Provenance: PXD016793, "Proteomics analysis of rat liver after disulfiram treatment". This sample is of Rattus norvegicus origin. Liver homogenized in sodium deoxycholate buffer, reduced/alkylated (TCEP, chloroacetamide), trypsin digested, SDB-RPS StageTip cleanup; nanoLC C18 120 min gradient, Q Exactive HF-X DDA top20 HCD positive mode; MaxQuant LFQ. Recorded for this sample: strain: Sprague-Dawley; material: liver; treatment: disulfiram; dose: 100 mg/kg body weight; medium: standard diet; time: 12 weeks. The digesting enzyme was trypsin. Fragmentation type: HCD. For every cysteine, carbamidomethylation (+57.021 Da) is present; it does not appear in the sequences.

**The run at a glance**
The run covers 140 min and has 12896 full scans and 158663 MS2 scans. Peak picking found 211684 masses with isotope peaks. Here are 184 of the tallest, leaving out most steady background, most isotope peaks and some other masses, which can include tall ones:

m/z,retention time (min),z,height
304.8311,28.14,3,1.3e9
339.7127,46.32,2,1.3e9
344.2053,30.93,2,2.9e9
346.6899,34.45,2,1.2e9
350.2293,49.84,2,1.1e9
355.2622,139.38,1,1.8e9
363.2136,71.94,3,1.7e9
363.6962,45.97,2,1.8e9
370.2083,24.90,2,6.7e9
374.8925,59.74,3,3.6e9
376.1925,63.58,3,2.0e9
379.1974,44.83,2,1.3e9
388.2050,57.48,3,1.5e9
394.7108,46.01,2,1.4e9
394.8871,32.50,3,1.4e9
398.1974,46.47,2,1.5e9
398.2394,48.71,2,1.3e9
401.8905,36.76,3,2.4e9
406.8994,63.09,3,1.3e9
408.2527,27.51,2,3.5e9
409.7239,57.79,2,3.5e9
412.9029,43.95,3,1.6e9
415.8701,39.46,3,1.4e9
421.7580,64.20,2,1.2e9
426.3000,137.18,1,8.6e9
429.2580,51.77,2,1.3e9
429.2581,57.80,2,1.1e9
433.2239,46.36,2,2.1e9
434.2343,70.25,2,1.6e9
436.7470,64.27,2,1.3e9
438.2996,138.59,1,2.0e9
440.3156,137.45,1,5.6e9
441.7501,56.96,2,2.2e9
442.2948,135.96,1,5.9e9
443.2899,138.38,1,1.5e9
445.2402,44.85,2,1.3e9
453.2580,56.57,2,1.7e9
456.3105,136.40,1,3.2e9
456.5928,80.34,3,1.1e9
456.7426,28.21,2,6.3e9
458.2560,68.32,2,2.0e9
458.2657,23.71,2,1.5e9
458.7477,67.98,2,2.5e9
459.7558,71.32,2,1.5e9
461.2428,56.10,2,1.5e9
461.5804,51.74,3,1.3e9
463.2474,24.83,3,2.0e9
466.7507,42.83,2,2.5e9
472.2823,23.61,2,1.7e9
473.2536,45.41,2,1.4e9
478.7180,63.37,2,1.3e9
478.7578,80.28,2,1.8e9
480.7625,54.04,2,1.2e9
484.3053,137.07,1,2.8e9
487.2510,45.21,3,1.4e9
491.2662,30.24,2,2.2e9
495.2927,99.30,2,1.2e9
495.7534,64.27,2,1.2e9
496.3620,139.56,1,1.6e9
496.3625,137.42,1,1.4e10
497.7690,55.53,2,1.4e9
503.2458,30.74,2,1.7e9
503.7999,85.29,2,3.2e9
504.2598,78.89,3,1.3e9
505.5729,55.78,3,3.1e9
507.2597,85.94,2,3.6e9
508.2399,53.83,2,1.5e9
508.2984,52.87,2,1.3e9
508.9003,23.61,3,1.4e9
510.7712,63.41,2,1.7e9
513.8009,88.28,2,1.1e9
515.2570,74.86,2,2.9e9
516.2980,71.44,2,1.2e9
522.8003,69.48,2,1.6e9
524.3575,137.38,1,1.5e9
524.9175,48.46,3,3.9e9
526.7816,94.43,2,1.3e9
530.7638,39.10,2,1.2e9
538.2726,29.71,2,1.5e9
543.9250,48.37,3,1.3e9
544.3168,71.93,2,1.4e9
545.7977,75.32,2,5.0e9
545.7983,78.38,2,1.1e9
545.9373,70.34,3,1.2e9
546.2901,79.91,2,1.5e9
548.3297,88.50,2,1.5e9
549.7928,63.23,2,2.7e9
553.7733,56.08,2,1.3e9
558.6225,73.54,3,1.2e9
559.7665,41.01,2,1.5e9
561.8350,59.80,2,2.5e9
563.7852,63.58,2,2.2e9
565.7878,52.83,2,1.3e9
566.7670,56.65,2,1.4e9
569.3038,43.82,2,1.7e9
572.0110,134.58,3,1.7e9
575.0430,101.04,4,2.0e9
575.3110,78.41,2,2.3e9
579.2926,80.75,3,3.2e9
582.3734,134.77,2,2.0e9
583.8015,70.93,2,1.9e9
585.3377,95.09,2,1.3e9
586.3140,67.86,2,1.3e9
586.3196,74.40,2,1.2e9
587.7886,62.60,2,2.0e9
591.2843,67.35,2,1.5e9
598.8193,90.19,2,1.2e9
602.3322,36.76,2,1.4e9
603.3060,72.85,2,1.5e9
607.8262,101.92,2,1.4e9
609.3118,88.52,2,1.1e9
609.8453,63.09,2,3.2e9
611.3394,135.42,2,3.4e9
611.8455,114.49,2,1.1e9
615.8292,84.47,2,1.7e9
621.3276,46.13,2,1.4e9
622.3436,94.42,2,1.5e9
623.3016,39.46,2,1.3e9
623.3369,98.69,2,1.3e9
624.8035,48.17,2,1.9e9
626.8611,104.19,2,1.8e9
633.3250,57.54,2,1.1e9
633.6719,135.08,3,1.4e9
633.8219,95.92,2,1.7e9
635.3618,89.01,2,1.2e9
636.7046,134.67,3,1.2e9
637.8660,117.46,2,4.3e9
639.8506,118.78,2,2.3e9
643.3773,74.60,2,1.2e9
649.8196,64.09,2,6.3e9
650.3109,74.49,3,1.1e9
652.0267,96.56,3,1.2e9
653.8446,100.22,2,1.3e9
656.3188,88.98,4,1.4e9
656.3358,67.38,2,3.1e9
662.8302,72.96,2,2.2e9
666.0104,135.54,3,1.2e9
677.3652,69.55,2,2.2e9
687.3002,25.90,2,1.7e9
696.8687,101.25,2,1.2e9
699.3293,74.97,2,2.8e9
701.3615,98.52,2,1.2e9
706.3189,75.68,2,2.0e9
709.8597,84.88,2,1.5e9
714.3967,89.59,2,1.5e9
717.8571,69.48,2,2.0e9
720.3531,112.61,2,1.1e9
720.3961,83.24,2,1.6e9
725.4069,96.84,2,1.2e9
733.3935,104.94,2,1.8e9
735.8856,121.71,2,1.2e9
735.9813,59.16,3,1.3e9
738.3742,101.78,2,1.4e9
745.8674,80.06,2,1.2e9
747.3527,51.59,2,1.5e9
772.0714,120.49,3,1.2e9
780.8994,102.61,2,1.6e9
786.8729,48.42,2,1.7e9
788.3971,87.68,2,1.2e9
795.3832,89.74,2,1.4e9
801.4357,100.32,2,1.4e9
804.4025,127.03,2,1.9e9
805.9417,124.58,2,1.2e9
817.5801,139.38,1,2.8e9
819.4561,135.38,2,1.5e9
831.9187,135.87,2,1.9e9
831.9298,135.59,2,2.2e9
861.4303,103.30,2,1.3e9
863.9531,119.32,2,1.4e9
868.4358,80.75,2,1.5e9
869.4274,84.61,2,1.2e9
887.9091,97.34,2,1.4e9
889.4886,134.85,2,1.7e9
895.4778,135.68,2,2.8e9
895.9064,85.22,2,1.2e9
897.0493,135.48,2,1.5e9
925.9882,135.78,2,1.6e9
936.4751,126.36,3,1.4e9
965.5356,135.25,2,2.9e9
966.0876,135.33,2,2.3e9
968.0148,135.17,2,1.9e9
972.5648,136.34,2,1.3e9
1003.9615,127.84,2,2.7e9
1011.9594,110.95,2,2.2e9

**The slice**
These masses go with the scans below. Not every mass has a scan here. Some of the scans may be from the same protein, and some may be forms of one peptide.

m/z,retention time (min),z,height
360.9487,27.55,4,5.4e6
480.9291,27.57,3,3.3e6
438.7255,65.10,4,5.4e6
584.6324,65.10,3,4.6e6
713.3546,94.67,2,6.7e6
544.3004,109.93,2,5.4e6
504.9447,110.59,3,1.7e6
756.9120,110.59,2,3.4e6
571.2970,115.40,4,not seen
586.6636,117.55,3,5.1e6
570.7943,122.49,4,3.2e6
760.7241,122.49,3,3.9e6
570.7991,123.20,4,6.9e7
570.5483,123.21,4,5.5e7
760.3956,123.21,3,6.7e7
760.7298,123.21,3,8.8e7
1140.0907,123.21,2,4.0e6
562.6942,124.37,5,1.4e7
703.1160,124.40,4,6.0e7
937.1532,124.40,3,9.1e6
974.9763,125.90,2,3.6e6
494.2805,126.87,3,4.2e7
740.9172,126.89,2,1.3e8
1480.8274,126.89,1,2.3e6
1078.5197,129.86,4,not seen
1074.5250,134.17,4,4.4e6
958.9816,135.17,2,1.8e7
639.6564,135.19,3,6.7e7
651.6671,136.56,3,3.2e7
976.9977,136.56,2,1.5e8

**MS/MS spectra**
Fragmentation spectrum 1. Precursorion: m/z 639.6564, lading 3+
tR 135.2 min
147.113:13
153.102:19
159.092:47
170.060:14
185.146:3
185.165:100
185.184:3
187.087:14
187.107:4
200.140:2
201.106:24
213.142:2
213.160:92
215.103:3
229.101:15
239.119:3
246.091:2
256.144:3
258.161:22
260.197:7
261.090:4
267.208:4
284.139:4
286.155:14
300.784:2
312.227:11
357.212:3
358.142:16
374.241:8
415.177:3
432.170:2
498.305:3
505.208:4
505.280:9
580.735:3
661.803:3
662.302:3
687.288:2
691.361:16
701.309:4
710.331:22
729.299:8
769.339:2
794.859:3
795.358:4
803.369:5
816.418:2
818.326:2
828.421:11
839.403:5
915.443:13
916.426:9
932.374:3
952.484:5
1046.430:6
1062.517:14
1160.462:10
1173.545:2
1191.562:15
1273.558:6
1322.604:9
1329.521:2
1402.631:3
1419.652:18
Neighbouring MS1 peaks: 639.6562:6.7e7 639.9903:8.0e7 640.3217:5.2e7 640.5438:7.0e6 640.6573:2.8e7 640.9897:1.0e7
Proposed sequence: VLVWPMEFSHWMNIK, probability 0.99
Identified fragments: y1 (147.11); imm(W) (159.09); a2 (185.17); internal PM-CO (201.11); b2 (213.16); internal PM (229.10); internal MN (246.09); internal WP-CO (256.14); internal VW-CO (258.16); y2 (260.20); internal ME (261.09); internal WP (284.14); internal VW (286.16); b3 (312.23); y3-NH3 (357.21); internal PME (358.14); y3 (374.24); internal WPM (415.18); internal WMN (432.17); b4 (498.31); internal PMEF (505.21); y4 (505.28); y10++ (661.80); y10++ isotope (662.30); y5 (691.36); y11++ (710.33); internal PMEFSH (729.30); y12-NH3++ (794.86); y12-NH3++ isotope (795.36); y12++ (803.37); y6 (828.42); y7 (915.44); y8 (1062.52); y9-H2O (1173.55); y9 (1191.56); y10 (1322.60); y11-NH3 (1402.63); y11 (1419.65)

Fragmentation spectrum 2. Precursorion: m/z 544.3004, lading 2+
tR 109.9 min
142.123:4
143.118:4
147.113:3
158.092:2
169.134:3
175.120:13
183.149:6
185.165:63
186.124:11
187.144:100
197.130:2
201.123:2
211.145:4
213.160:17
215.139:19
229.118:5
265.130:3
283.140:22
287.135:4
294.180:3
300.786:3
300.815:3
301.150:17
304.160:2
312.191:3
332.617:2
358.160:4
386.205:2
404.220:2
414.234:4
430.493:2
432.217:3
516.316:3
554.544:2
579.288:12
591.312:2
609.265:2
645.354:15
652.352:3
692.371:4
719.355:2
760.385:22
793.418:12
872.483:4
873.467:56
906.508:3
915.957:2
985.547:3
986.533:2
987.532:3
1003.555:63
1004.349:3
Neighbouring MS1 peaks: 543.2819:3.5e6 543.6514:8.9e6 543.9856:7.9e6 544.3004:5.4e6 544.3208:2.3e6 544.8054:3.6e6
Proposed sequence: TILDELVQ[Deamidated]R, probability 0.90
Identified fragments: y1-NH3 (158.09); y1 (175.12); internal LV-CO (185.17); a2 (187.14); b2-H2O (197.13); internal LD-CO (201.12); internal LV (213.16); b2 (215.14); internal LD (229.12); y2-NH3 (287.14); y2 (304.16); internal LDE (358.16); y3-NH3 (386.21); y4 (516.32); y5 (645.35); y6 (760.39); y7 (873.47); y8 (986.53)

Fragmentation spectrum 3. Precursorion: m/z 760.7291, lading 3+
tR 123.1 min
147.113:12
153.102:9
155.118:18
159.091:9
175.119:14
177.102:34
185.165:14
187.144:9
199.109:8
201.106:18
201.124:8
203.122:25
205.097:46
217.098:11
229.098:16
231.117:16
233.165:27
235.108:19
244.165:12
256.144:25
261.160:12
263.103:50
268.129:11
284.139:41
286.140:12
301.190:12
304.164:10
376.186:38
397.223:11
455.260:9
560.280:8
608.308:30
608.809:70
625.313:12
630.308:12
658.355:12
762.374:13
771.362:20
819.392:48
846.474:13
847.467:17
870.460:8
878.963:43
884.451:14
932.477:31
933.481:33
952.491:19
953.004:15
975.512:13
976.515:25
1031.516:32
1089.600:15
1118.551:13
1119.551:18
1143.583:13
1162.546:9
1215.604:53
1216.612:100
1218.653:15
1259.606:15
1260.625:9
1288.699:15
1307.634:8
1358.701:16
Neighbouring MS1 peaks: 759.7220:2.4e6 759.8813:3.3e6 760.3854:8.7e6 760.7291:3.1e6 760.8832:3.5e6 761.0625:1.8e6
Proposed sequence: FELFPTSVSKDELQNHFIK at M+1, probability 0.40 or something unlisted, probability 0.60
Identified fragments: y1 (147.11); b10-NH3++ (560.28); y5 (658.36); b10-NH3 (1119.55); y9 (1143.58); y11 (1358.70)

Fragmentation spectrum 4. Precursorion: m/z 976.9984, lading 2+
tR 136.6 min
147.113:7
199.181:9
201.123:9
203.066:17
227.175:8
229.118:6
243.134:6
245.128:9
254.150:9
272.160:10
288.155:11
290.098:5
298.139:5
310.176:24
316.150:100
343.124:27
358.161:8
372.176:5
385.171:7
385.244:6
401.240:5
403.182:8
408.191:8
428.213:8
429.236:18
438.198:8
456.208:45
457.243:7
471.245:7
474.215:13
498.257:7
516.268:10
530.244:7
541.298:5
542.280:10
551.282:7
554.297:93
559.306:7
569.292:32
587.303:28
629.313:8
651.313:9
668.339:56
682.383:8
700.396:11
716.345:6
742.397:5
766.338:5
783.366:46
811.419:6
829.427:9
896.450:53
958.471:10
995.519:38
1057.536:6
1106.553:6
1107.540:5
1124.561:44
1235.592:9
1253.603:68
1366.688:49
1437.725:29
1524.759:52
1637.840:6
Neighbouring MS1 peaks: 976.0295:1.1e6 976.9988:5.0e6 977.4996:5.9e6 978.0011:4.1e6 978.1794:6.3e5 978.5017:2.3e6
Proposed sequence: SDLLSALEEVIDNPFYK, probability 0.99
Identified fragments: y1 (147.11); internal LL-CO (199.18); internal LS (201.12); b2 (203.07); internal LL (227.18); internal DL (229.12); internal LE (243.13); internal PF (245.13); internal LSA-H2O (254.15); internal LSA (272.16); a3 (288.16); b3-H2O (298.14); y2 (310.18); b3 (316.15); internal EEV (358.16); internal LEE (372.18); internal LLSA (385.24); a4 (401.24); internal PFY (408.19); b4 (429.24); y3 (457.24); internal LEEV (471.25); b5 (516.27); y4 (554.30); a6 (559.31); b6-H2O (569.29); b6 (587.30); y5-NH3 (651.31); y5 (668.34); y6-NH3 (766.34); y6 (783.37); b8-H2O (811.42); b8 (829.43); y7 (896.45); b9 (958.47); y8 (995.52); b10 (1057.54); y9-H2O (1106.55); y9-NH3 (1107.54); y9 (1124.56); y10-H2O (1235.59); y10 (1253.60); y11 (1366.69); y12 (1437.73); y13 (1524.76); y14 (1637.84)

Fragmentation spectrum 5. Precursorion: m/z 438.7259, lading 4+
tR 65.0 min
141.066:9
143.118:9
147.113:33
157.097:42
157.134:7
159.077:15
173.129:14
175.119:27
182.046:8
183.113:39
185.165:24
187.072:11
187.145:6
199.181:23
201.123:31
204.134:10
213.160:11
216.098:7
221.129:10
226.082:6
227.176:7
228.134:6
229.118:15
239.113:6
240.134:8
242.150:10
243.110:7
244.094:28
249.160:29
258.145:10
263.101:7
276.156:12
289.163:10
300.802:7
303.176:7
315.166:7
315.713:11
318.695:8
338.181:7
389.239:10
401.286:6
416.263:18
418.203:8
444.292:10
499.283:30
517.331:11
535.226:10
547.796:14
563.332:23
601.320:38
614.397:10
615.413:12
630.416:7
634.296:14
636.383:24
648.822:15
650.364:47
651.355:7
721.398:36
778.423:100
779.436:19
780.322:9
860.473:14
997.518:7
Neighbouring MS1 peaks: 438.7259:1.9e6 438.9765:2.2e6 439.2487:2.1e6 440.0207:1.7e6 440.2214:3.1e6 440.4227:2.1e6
Proposed sequence: GGEVLDSPHDDIKLEK, probability 0.99
Identified fragments: y1 (147.11); a3 (216.10); b3-H2O (226.08); b3 (244.09); y2-H2O (258.15); y2 (276.16); y5++ (315.71); y3 (389.24); y4 (517.33); y9++ (547.80); y5 (630.42); y11++ (648.82); y7 (860.47); y8 (997.52)

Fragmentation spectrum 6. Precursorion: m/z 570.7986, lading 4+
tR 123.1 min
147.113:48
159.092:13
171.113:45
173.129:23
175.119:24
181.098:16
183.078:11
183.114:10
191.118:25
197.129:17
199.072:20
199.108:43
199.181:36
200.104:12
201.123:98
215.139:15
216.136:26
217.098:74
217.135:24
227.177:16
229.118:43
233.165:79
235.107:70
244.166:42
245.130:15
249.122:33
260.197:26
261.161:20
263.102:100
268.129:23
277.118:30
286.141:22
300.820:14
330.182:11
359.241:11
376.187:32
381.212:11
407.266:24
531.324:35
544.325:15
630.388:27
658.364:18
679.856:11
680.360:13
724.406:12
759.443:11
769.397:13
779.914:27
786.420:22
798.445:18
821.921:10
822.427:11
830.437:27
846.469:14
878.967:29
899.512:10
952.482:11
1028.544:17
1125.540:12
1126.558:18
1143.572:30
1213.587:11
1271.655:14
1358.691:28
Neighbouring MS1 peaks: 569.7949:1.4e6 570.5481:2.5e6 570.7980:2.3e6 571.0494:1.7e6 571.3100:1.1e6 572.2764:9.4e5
Proposed sequence: FELFPTSVSKDELQNHFIK at M+1, probability 0.99
Identified fragments: y1 (147.11); a2 (249.12); y2 (260.20); internal PTS-H2O (268.13); b2 (277.12); internal PTS (286.14); y3 (407.27); y4 (544.33); y5 (658.36); y11++ (679.86); y11++ isotope (680.36); y6-NH3 (769.40); y6 (786.42); y7 (899.51); y8 (1028.54); y9-NH3 (1126.56); y9 (1143.57); y10 (1271.66); y11 (1358.69)

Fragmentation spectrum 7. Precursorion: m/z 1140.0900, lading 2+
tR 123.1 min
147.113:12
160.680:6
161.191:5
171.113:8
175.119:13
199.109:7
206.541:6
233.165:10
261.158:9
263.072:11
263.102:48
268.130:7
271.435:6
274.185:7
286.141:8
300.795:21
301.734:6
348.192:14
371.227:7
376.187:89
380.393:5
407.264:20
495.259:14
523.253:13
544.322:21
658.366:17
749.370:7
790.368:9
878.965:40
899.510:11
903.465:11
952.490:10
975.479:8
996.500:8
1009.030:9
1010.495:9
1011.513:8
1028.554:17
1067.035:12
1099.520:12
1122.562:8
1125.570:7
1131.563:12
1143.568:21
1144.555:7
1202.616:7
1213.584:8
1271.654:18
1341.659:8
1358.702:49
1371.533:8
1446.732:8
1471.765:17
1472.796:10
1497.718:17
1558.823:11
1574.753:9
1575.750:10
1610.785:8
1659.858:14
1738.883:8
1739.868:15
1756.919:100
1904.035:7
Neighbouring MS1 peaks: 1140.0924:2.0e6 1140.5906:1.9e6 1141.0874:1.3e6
Proposed sequence: FELFPTSVSKDELQNHFIK, probability 0.98
Identified fragments: y1 (147.11); internal PTS-H2O (268.13); internal PTS (286.14); y3 (407.26); y4 (544.32); y5 (658.37); y7 (899.51); b8-H2O (903.47); b17++ (1010.50); y8-NH3 (1011.51); y8 (1028.55); b18++ (1067.04); y9-H2O (1125.57); precursor-NH3++ (1131.56); y9 (1143.57); y10 (1271.65); y11-NH3 (1341.66); y11 (1358.70)

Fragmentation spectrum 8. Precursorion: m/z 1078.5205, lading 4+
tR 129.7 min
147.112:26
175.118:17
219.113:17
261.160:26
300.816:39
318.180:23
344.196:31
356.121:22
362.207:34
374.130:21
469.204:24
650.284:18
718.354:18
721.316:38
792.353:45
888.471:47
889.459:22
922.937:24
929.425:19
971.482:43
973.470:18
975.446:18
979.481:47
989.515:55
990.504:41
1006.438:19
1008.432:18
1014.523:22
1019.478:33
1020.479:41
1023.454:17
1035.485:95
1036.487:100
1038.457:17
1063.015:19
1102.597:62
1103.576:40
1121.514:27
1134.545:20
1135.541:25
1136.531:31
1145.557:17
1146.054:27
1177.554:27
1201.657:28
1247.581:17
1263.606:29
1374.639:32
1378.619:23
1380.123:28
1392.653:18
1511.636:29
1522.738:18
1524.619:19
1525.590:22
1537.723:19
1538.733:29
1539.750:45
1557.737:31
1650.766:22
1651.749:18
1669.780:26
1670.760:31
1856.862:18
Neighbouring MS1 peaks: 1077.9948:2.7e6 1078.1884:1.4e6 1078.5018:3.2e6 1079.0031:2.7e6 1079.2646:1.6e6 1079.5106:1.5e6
Proposed sequence: AFVTHGGANGVYEAIYHGIPM[Oxidation]VGIPM[Oxidation]FGEQHDNIAHMVAK, probability 0.25 or AFVTHGGANGVYEAIYHGIPMVGIPM[Oxidation]FGEQHDNIAHM[Oxidation]VAK, probability 0.20 or AFVTHGGANGVYEAIYHGIPM[Oxidation]VGIPMFGEQHDNIAHM[Oxidation]VAK, probability 0.10 or something unlisted, probability 0.45
Identified fragments, assuming the first: y1 (147.11); b2 (219.11); b3 (318.18); b18++ (922.94); b19++ (979.48); y21-CH4SO++ (1145.56); y21-CH4SO++ isotope (1146.05); y21++ (1177.55); b14 (1374.64); y12 (1392.65)

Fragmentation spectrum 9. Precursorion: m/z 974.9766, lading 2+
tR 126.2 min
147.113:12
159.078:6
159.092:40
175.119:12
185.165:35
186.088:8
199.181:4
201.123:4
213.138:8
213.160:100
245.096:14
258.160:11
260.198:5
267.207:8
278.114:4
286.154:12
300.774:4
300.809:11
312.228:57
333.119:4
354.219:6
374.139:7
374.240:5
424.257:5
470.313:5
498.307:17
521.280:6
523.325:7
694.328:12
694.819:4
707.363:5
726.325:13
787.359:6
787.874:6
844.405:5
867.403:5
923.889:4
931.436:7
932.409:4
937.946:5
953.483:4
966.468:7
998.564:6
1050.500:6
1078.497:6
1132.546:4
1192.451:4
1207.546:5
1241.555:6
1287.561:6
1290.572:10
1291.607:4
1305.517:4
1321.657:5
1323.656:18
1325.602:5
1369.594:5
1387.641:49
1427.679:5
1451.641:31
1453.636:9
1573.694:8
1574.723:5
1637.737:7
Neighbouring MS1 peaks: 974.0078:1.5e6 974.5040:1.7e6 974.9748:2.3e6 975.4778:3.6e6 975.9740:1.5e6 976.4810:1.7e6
Against scan 1, the neutral mass is about 31.99 Da heavier. The peaks in common include that scan's b2, b3, b4, y1, y2 and y3. Moved by the same mass, divided by the ion's charge: that scan's y11 to 1451.64, y11++ to 726.33.
Proposed sequence: VLVWPM[Oxidation]EFSHWM[Oxidation]NIK, probability 0.95
Identified fragments: y1 (147.11); imm(W) (159.09); a2 (185.17); b2 (213.16); internal PM[Oxidation] (245.10); internal VW-CO (258.16); y2 (260.20); internal VW (286.15); b3 (312.23); internal PM[Oxidation]E (374.14); y3 (374.24); a4 (470.31); b4 (498.31); y4 (521.28); y11-CH4SO++ (694.33); y5 (707.36); y11++ (726.33); y6 (844.41); y7 (931.44); precursor-NH3++ (966.47); y8 (1078.50); y9 (1207.55); y11-CH4SO (1387.64); y11 (1451.64); y12 (1637.74)

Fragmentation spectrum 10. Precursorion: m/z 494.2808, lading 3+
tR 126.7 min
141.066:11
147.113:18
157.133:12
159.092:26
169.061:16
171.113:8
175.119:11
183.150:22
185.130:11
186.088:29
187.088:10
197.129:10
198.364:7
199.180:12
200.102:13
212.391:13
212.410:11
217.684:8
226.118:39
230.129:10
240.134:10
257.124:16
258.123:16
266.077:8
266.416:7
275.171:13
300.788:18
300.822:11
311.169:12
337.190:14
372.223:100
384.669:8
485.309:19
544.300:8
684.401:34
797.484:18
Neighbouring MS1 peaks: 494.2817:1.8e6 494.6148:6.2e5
Proposed sequence: ANAVAWALAQIPQK, probability 0.99
Identified fragments: y1 (147.11); internal AL-CO (157.13); imm(W) (159.09); b2-NH3 (169.06); internal AV (171.11); internal AL (185.13); b2 (186.09); internal AQ (200.10); internal PQ (226.12); internal AW-CO (230.13); b3 (257.12); internal AW (258.12); y2 (275.17); y3 (372.22); y4 (485.31); y6 (684.40); y7 (797.48)

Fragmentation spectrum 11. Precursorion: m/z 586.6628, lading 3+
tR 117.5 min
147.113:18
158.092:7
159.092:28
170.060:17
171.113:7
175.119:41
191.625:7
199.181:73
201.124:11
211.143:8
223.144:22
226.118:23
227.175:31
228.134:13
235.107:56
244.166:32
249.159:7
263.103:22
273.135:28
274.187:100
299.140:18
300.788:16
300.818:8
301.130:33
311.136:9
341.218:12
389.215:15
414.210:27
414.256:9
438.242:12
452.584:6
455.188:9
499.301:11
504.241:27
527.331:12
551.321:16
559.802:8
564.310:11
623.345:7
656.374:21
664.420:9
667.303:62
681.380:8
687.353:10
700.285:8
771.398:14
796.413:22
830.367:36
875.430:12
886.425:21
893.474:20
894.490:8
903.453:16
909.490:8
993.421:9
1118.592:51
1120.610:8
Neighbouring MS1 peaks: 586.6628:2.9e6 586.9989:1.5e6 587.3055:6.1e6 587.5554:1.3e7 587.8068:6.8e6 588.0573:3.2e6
Proposed sequence: ILNWIPQNDLLGHPK, probability 0.99
Identified fragments: y1 (147.11); imm(W) (159.09); a2 (199.18); b2 (227.18); y2 (244.17); b3 (341.22); internal LNW (414.21); y4 (438.24); internal PQND (455.19); y5 (551.32); y10++ (559.80); b5-NH3 (623.35); y6 (664.42); y8 (893.47); y10 (1118.59)
Probable second peptide in the scan: RSAVLEDDKLLLYYYDDVR (4+, m/z 587.30): y1 (175.12); y2 (274.19); y3 (389.22); y4 (504.24); b5 (527.33); b6 (656.37); y5 (667.30); b7 (771.40); y6 (830.37); b8 (886.43)

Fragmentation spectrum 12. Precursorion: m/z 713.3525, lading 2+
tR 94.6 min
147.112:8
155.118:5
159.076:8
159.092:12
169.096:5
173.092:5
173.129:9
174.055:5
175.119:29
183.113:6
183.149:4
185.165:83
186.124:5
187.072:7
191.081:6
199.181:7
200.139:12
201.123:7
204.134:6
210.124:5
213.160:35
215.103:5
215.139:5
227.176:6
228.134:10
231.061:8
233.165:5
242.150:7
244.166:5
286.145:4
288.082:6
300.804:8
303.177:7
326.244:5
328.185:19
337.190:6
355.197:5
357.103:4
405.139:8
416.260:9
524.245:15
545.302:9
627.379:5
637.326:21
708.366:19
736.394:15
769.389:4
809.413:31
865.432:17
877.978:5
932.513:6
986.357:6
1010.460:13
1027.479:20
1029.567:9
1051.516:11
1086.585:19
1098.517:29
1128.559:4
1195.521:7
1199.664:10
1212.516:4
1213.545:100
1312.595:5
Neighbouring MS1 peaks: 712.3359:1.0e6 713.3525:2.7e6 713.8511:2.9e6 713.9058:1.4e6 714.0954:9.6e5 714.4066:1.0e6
Proposed sequence: LVDAW[Dioxidation]TYELQR, probability 0.90
Identified fragments: internal DA-CO (159.08); imm(W) (159.09); y1 (175.12); a2 (185.17); internal DA (187.07); b2 (213.16); internal VD (215.10); internal LQ (242.15); y2 (303.18); b3 (328.19); internal DAW[Dioxidation] (405.14); y3 (416.26); y4 (545.30); y5 (708.37); y6 (809.41); y7 (1027.48); y8 (1098.52); y9-H2O (1195.52); y9 (1213.55)

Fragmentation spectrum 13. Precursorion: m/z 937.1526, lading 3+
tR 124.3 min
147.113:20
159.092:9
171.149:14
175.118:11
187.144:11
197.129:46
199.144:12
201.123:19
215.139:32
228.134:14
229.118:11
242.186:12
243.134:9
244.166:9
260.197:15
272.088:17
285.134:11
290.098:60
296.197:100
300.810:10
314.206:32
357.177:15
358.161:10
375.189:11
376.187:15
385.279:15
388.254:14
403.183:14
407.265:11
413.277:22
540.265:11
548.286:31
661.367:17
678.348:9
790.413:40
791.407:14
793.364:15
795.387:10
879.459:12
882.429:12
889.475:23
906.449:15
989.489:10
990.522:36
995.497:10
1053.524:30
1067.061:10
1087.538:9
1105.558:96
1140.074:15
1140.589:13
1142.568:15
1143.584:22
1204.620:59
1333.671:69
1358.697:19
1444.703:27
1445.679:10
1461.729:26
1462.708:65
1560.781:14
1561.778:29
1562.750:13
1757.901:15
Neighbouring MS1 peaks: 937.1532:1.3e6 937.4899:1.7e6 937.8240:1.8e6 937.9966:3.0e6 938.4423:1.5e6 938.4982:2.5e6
Against scan 7, this peptide measures about 530.27 Da heavier. The peaks in common include that scan's y1, y3, y9 and y11.
Proposed sequence: SSDLKFELFPTSVSKDELQNHFIK, probability 0.90
Identified fragments: y1 (147.11); y2-H2O (242.19); y2 (260.20); b3-H2O (272.09); b3 (290.10); a4 (375.19); b4 (403.18); y3 (407.27); b6 (678.35); y9 (1143.58); y11 (1358.70)
Probable second peptide in the scan: ITVVQEVDTVEICGALK (2+, m/z 937.50): b2 (215.14); b3 (314.21); y4 (388.25); b4 (413.28); y5 (548.29); y6 (661.37); y7 (790.41); y10 (1105.56); y11 (1204.62); y12 (1333.67); y13 (1461.73)

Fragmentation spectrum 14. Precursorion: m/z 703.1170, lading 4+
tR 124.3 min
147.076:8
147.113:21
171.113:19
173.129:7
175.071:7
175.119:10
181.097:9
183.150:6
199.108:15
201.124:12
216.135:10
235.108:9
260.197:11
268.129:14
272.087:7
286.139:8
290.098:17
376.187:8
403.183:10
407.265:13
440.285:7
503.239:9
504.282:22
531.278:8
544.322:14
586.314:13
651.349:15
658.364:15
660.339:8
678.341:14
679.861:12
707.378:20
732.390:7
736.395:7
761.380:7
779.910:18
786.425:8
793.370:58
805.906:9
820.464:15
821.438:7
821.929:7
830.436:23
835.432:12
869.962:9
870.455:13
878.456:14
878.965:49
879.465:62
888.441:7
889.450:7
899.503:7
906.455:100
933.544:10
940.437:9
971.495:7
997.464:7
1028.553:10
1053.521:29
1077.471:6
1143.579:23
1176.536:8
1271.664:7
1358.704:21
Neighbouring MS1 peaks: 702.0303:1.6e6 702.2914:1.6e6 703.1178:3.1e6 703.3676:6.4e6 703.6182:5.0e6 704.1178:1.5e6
Same neutral mass as scan 13, at another charge and at about the same time. Recurring here: that scan's b3, b4, b6, y1, y2, y3, y9 and y11.
Proposed sequence: SSDLKFELFPTSVSKDELQNHFIK, probability 0.99
Identified fragments: a2 (147.08); y1 (147.11); b2 (175.07); y2 (260.20); internal PTS-H2O (268.13); b3-H2O (272.09); internal PTS (286.14); b3 (290.10); b4 (403.18); y3 (407.27); internal DLKF (504.28); b5 (531.28); y4 (544.32); y5 (658.36); b6-H2O (660.34); b6 (678.34); y11++ (679.86); b14-NH3++ (761.38); y6 (786.43); b23+++ (888.44); y7 (899.50); y8 (1028.55); y9 (1143.58); y10 (1271.66); y11 (1358.70)

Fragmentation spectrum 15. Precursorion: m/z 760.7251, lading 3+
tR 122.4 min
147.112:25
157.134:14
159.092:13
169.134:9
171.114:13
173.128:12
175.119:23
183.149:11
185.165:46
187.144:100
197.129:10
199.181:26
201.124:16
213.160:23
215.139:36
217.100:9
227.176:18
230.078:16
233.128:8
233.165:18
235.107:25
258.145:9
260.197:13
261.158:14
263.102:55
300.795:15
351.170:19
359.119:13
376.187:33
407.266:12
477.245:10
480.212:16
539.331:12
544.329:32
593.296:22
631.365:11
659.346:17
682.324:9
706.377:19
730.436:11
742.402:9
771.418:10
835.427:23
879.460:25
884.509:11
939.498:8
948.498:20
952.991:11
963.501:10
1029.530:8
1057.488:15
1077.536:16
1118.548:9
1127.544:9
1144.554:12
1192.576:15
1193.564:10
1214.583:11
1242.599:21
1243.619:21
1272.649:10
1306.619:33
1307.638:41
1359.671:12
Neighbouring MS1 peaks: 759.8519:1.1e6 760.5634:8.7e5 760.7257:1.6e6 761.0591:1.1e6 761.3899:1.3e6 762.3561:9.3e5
Against scan 7, this peptide measures about 0.99 Da heavier. Recurring here: scan 7's y1, y3 and y4. Moved by the same mass: scan 7's y5 to 659.35, y8 to 1029.53, y9 to 1144.55, y10 to 1272.65, y11 to 1359.67.
Proposed sequence: FELFPTSVSKDELQN[Deamidated]HFIK, probability 0.85 or something unlisted, probability 0.15
Identified fragments: y1 (147.11); y2 (260.20); y3 (407.27); y4 (544.33); y5 (659.35); b12-NH3++ (682.32); y8 (1029.53); y9-NH3 (1127.54); y9 (1144.55); y10 (1272.65); y11 (1359.67)

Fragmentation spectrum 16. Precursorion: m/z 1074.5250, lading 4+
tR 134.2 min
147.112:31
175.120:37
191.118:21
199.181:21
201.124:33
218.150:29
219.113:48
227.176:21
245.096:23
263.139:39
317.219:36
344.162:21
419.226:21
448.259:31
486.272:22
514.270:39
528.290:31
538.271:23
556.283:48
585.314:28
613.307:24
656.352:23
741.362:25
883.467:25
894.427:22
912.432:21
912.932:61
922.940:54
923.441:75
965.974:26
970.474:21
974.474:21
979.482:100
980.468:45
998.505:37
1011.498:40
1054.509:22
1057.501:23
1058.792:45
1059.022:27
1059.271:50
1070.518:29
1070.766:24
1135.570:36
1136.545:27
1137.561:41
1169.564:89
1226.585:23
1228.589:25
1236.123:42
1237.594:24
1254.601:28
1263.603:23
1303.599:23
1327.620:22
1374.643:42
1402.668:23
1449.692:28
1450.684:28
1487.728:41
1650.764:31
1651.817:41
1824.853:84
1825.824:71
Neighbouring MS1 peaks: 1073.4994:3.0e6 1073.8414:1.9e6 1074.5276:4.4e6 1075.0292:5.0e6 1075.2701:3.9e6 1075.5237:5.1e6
Proposed sequence: AFVTHGGANGVYEAIYHGIPM[Oxidation]VGIPMFGEQHDNIAHMVAK, probability 0.99
Identified fragments: y1 (147.11); a2 (191.12); y2-NH3 (201.12); y2 (218.15); b2 (219.11); internal PM[Oxidation] (245.10); internal VY (263.14); y3 (317.22); internal PM[Oxidation]V (344.16); b4 (419.23); y4 (448.26); internal PM[Oxidation]VGI (514.27); a5 (528.29); b5-H2O (538.27); b5 (556.28); y5 (585.31); b6 (613.31); y6 (656.35); b8 (741.36); y8 (883.47); b17++ (894.43); b10 (912.43); y16++ (912.93); b18++ (922.94); b18++ isotope (923.44); b19-H2O++ (970.47); y26+++ (974.47); b19++ (979.48); y9 (998.51); b11 (1011.50); y10 (1135.57); y21-CH4SO++ (1137.56); y21++ (1169.56); b24++ (1236.12); b35+++ (1237.59); y23++ (1254.60); y11 (1263.60); b13 (1303.60); b14 (1374.64); y13 (1449.69); y13 isotope (1450.68); b15 (1487.73); b16 (1650.76); y16 (1824.85)

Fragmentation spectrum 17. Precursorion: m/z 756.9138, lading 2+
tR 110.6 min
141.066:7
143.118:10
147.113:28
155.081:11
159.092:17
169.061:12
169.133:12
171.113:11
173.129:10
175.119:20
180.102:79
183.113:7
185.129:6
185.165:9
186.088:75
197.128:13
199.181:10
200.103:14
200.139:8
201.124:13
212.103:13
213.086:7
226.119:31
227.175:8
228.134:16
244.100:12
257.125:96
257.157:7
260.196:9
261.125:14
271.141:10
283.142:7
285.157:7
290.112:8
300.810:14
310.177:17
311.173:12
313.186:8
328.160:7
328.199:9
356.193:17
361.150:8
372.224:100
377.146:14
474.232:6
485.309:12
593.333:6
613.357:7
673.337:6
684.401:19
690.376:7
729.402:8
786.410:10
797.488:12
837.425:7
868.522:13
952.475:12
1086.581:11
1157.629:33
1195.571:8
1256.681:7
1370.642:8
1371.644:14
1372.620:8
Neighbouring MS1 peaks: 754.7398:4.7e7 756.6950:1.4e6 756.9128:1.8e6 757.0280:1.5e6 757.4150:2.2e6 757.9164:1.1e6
Against scan 10, this peptide measures about 31.99 Da heavier. The peaks in common include scan 10's b2, b3, y1, y3, y4, y6 and y7.
Proposed sequence: ANAVAW[Dioxidation]ALAQIPQK, probability 0.90
Identified fragments: internal AV-CO (143.12); y1 (147.11); imm(W) (159.09); b2-NH3 (169.06); internal AV (171.11); internal AL (185.13); b2 (186.09); internal AQ (200.10); internal PQ (226.12); b3 (257.13); internal NAV (285.16); internal AW[Dioxidation] (290.11); internal LAQ (313.19); a4 (328.20); b4 (356.19); internal AW[Dioxidation]A (361.15); y3 (372.22); internal AW[Dioxidation]AL (474.23); y4 (485.31); y6 (684.40); y7 (797.49); y8 (868.52); y10 (1157.63)

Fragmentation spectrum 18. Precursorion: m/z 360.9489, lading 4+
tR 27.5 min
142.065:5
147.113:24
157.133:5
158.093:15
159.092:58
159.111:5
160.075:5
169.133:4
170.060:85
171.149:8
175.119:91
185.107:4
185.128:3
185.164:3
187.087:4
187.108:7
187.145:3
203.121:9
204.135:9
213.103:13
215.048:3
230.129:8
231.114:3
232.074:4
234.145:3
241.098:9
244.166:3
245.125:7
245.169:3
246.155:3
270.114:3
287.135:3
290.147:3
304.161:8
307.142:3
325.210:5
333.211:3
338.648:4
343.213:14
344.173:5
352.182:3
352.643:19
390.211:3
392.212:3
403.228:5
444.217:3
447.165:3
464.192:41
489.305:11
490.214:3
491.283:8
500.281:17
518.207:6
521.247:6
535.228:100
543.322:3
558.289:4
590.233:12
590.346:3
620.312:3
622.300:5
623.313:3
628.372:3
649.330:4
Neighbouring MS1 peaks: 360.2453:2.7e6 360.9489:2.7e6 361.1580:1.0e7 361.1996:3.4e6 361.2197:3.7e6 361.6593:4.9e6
Proposed sequence: VHHDQPVKPLDR, probability 0.90
Identified fragments: y1-NH3 (158.09); y1 (175.12); y2 (290.15); y3 (403.23); y4 (500.28); y5 (628.37)

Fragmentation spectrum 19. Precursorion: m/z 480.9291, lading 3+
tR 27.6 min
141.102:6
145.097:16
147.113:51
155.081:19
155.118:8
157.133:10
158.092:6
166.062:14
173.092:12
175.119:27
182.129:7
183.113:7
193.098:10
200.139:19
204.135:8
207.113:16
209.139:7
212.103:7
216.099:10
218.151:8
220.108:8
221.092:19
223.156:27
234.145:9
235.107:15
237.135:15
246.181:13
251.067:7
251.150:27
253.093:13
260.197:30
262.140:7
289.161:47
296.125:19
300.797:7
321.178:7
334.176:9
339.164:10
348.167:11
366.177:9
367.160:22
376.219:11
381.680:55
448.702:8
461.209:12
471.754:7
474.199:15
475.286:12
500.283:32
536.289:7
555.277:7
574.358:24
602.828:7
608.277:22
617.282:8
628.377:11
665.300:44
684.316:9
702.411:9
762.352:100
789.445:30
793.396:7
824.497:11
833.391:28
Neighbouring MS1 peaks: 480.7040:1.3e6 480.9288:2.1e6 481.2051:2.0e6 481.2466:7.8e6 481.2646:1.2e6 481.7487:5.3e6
The same neutral mass as scan 18, at another charge and at about the same time. The peaks in common include that scan's y1, y4 and y5.
Proposed sequence: VHHDQPVKPLDR, probability 0.90
Identified fragments: y1-NH3 (158.09); y1 (175.12); a2 (209.14); b2 (237.14); y4 (500.28); y10++ (602.83); b5 (617.28); y5 (628.38); y7 (824.50)

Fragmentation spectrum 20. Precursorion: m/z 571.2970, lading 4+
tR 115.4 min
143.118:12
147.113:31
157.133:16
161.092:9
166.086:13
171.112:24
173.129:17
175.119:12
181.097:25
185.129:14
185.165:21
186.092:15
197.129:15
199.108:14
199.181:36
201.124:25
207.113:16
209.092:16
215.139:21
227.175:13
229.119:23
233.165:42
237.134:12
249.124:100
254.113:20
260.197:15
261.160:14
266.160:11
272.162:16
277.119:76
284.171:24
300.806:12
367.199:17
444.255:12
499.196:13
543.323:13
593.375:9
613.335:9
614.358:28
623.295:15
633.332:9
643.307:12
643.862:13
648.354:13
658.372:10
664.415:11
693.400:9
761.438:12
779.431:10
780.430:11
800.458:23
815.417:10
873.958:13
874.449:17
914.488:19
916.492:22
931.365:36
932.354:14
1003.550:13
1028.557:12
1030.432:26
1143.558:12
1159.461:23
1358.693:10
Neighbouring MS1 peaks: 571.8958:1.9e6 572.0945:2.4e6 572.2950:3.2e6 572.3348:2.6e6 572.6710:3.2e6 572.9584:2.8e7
Proposed sequence: FELFPTSVSKDELQNHFIK at M+3, probability 0.45 or FELFPTSVSKDELQ[Deamidated]NHFIK at M+2, probability 0.05 or something unlisted, probability 0.50
Identified fragments, assuming the first: y1 (147.11); a2 (249.12); y2 (260.20); b2 (277.12); y5 (658.37); y8 (1028.56); y9 (1143.56); y11 (1358.69)

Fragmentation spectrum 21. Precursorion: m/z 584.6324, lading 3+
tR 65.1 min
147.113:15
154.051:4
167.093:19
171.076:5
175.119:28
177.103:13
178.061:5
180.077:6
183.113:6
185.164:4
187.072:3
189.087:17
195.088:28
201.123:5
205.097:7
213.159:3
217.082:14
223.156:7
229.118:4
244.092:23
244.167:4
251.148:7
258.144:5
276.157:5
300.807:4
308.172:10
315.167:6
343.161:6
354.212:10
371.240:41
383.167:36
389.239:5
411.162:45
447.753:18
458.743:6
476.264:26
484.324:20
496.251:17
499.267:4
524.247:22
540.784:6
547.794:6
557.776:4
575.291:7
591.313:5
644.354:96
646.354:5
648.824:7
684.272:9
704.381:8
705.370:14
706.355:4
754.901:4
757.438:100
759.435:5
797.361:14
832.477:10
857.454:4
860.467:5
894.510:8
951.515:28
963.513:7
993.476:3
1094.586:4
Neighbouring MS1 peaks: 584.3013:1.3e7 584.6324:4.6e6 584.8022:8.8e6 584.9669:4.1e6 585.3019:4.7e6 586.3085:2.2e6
The same neutral mass as scan 5, at another charge and at about the same time. Recurring here: scan 5's b3, y1, y2, y3, y7, y9++ and y11++.
Proposed sequence: GGEVLDSPHDDIKLEK, probability 0.90
Identified fragments: y1 (147.11); b3 (244.09); y2-H2O (258.14); y2 (276.16); a4 (315.17); b4 (343.16); y3 (389.24); y8++ (499.27); y9++ (547.79); y10++ (591.31); y11++ (648.82); y12++ (705.37); y13++ (754.90); y7 (860.47); y9 (1094.59)
Probable second peptide in the scan: SEGHLCLPVR (2+, m/z 584.30): y1 (175.12); b2 (217.08); y3 (371.24); b4 (411.16); y4 (484.32); b5 (524.25); y5 (644.35); b6 (684.27); y6 (757.44); b7 (797.36); y8 (951.52); b9 (993.48)

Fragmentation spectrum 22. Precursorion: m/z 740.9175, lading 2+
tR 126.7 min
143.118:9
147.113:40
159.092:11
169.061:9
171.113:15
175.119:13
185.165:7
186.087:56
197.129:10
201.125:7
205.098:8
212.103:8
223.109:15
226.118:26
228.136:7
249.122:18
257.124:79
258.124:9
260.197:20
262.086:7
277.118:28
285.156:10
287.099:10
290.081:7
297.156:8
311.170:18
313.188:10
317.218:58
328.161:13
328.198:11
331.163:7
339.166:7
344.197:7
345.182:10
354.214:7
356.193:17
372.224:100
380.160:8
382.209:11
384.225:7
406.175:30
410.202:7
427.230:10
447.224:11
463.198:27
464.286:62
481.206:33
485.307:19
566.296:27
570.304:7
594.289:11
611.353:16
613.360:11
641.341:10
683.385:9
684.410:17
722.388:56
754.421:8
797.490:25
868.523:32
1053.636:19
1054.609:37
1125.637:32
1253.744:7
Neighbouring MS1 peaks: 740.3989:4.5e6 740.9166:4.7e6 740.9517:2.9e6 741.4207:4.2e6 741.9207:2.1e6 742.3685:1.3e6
The same neutral mass as scan 10, at another charge and at about the same time. Shared peaks include scan 10's b2, b3, y1, y3, y4, y6 and y7.
Proposed sequence: ANAVAWALAQIPQK, probability 0.99
Identified fragments: internal AV-CO (143.12); y1 (147.11); imm(W) (159.09); b2-NH3 (169.06); internal AV (171.11); b2 (186.09); internal PQ (226.12); b3 (257.12); internal AW (258.12); internal NAV (285.16); internal LAQ (313.19); a4 (328.20); b4-NH3 (339.17); y3-H2O (354.21); b4 (356.19); y3 (372.22); internal ALAQ (384.23); b5-NH3 (410.20); b5 (427.23); y4 (485.31); y5 (613.36); y6 (684.41); y7 (797.49); y8 (868.52); y9 (1054.61); y10 (1125.64)

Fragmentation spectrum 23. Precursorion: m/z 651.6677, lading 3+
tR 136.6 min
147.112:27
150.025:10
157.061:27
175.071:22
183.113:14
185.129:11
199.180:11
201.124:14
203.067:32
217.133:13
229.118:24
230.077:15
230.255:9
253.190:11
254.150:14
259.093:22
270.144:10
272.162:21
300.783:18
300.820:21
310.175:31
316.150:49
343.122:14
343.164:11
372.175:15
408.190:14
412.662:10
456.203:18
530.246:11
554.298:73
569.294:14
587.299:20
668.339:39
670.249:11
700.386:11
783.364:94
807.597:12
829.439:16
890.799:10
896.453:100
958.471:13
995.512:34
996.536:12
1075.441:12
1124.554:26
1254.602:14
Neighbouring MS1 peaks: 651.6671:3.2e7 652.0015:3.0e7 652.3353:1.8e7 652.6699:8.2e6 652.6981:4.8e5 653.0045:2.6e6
The same neutral mass as scan 4, in a different charge state and at about the same time. Shared peaks include scan 4's y1, y2, y4, y5, y6, y7, y8 and y9.
Proposed sequence: SDLLSALEEVIDNPFYK, probability 0.99
Identified fragments: y1 (147.11); a2 (175.07); internal LS-H2O (183.11); internal AL (185.13); internal LS (201.12); b2 (203.07); internal DL (229.12); internal DN (230.08); internal LSA-H2O (254.15); internal EE (259.09); internal LSA (272.16); y2 (310.18); b3 (316.15); internal LEE (372.18); internal PFY (408.19); y4 (554.30); b6-H2O (569.29); b6 (587.30); y5 (668.34); b7 (700.39); y6 (783.36); b8 (829.44); y7 (896.45); b9 (958.47); y8 (995.51); y9 (1124.55)

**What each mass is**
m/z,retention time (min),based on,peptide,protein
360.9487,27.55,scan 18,VHHDQPVKPLDR,a variant or close relative of Ugt2b17
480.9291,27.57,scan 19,VHHDQPVKPLDR,a variant or close relative of Ugt2b17
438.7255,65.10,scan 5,GGEVLDSPHDDIKLEK,Clpx
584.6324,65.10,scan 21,GGEVLDSPHDDIKLEK,Clpx
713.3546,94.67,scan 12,LVDAW[Dioxidation]TYELQR,a variant or close relative of Ugt2b17
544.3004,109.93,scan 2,TILDELVQ[Deamidated]R,Ugt2b17 (or a close relative)
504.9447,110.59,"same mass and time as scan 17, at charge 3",ANAVAW[Dioxidation]ALAQIPQK,a variant or close relative of Ugt2b17
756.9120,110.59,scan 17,ANAVAW[Dioxidation]ALAQIPQK,a variant or close relative of Ugt2b17
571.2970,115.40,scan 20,FELFPTSVSKDELQNHFIK at M+3 (only a guess),"a variant or close relative of Ugt2b17, if the peptide is right"
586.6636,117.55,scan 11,ILNWIPQNDLLGHPK,a variant or close relative of Ugt2b17
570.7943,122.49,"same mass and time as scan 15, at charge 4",FELFPTSVSKDELQN[Deamidated]HFIK,a variant or close relative of Ugt2b17
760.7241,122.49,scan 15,FELFPTSVSKDELQN[Deamidated]HFIK,a variant or close relative of Ugt2b17
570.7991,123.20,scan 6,FELFPTSVSKDELQNHFIK at M+1,a variant or close relative of Ugt2b17
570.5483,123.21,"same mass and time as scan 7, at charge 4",FELFPTSVSKDELQNHFIK,a variant or close relative of Ugt2b17
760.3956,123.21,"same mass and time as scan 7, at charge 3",FELFPTSVSKDELQNHFIK,a variant or close relative of Ugt2b17
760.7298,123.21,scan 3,FELFPTSVSKDELQNHFIK at M+1 (only a guess),"a variant or close relative of Ugt2b17, if the peptide is right"
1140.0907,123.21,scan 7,FELFPTSVSKDELQNHFIK,a variant or close relative of Ugt2b17
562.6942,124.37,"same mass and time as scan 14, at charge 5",SSDLKFELFPTSVSKDELQNHFIK,a variant or close relative of Ugt2b17
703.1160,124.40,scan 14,SSDLKFELFPTSVSKDELQNHFIK,a variant or close relative of Ugt2b17
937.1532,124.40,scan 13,SSDLKFELFPTSVSKDELQNHFIK,a variant or close relative of Ugt2b17
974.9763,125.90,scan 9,VLVWPM[Oxidation]EFSHWM[Oxidation]NIK,Ugt2b17 (or a close relative)
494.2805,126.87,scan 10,ANAVAWALAQIPQK,a variant or close relative of Ugt2b17
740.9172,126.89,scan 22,ANAVAWALAQIPQK,a variant or close relative of Ugt2b17
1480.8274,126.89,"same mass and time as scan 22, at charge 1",ANAVAWALAQIPQK,a variant or close relative of Ugt2b17
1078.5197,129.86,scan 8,AFVTHGGANGVYEAIYHGIPM[Oxidation]VGIPM[Oxidation]FGEQHDNIAHMVAK (only a guess),"a variant or close relative of Ugt2b17, if the peptide is right"
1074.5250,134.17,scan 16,AFVTHGGANGVYEAIYHGIPM[Oxidation]VGIPMFGEQHDNIAHMVAK,a variant or close relative of Ugt2b17
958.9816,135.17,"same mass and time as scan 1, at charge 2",VLVWPMEFSHWMNIK,Ugt2b17 (or a close relative)
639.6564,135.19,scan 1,VLVWPMEFSHWMNIK,Ugt2b17 (or a close relative)
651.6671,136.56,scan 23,SDLLSALEEVIDNPFYK,a variant or close relative of Ugt2b17
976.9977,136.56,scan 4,SDLLSALEEVIDNPFYK,a variant or close relative of Ugt2b17

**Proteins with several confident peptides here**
- Scans 1, 2, 4, 6, 7, 9, 10, 11, 12, 13, 14, 15, 16, 17, 18, 19, 22 and 23: 10 peptides of UDP-glucuronosyltransferase 2B17 (Ugt2b17, P08542) or of its close relatives. Scans 3, 8 and 20 may belong here too.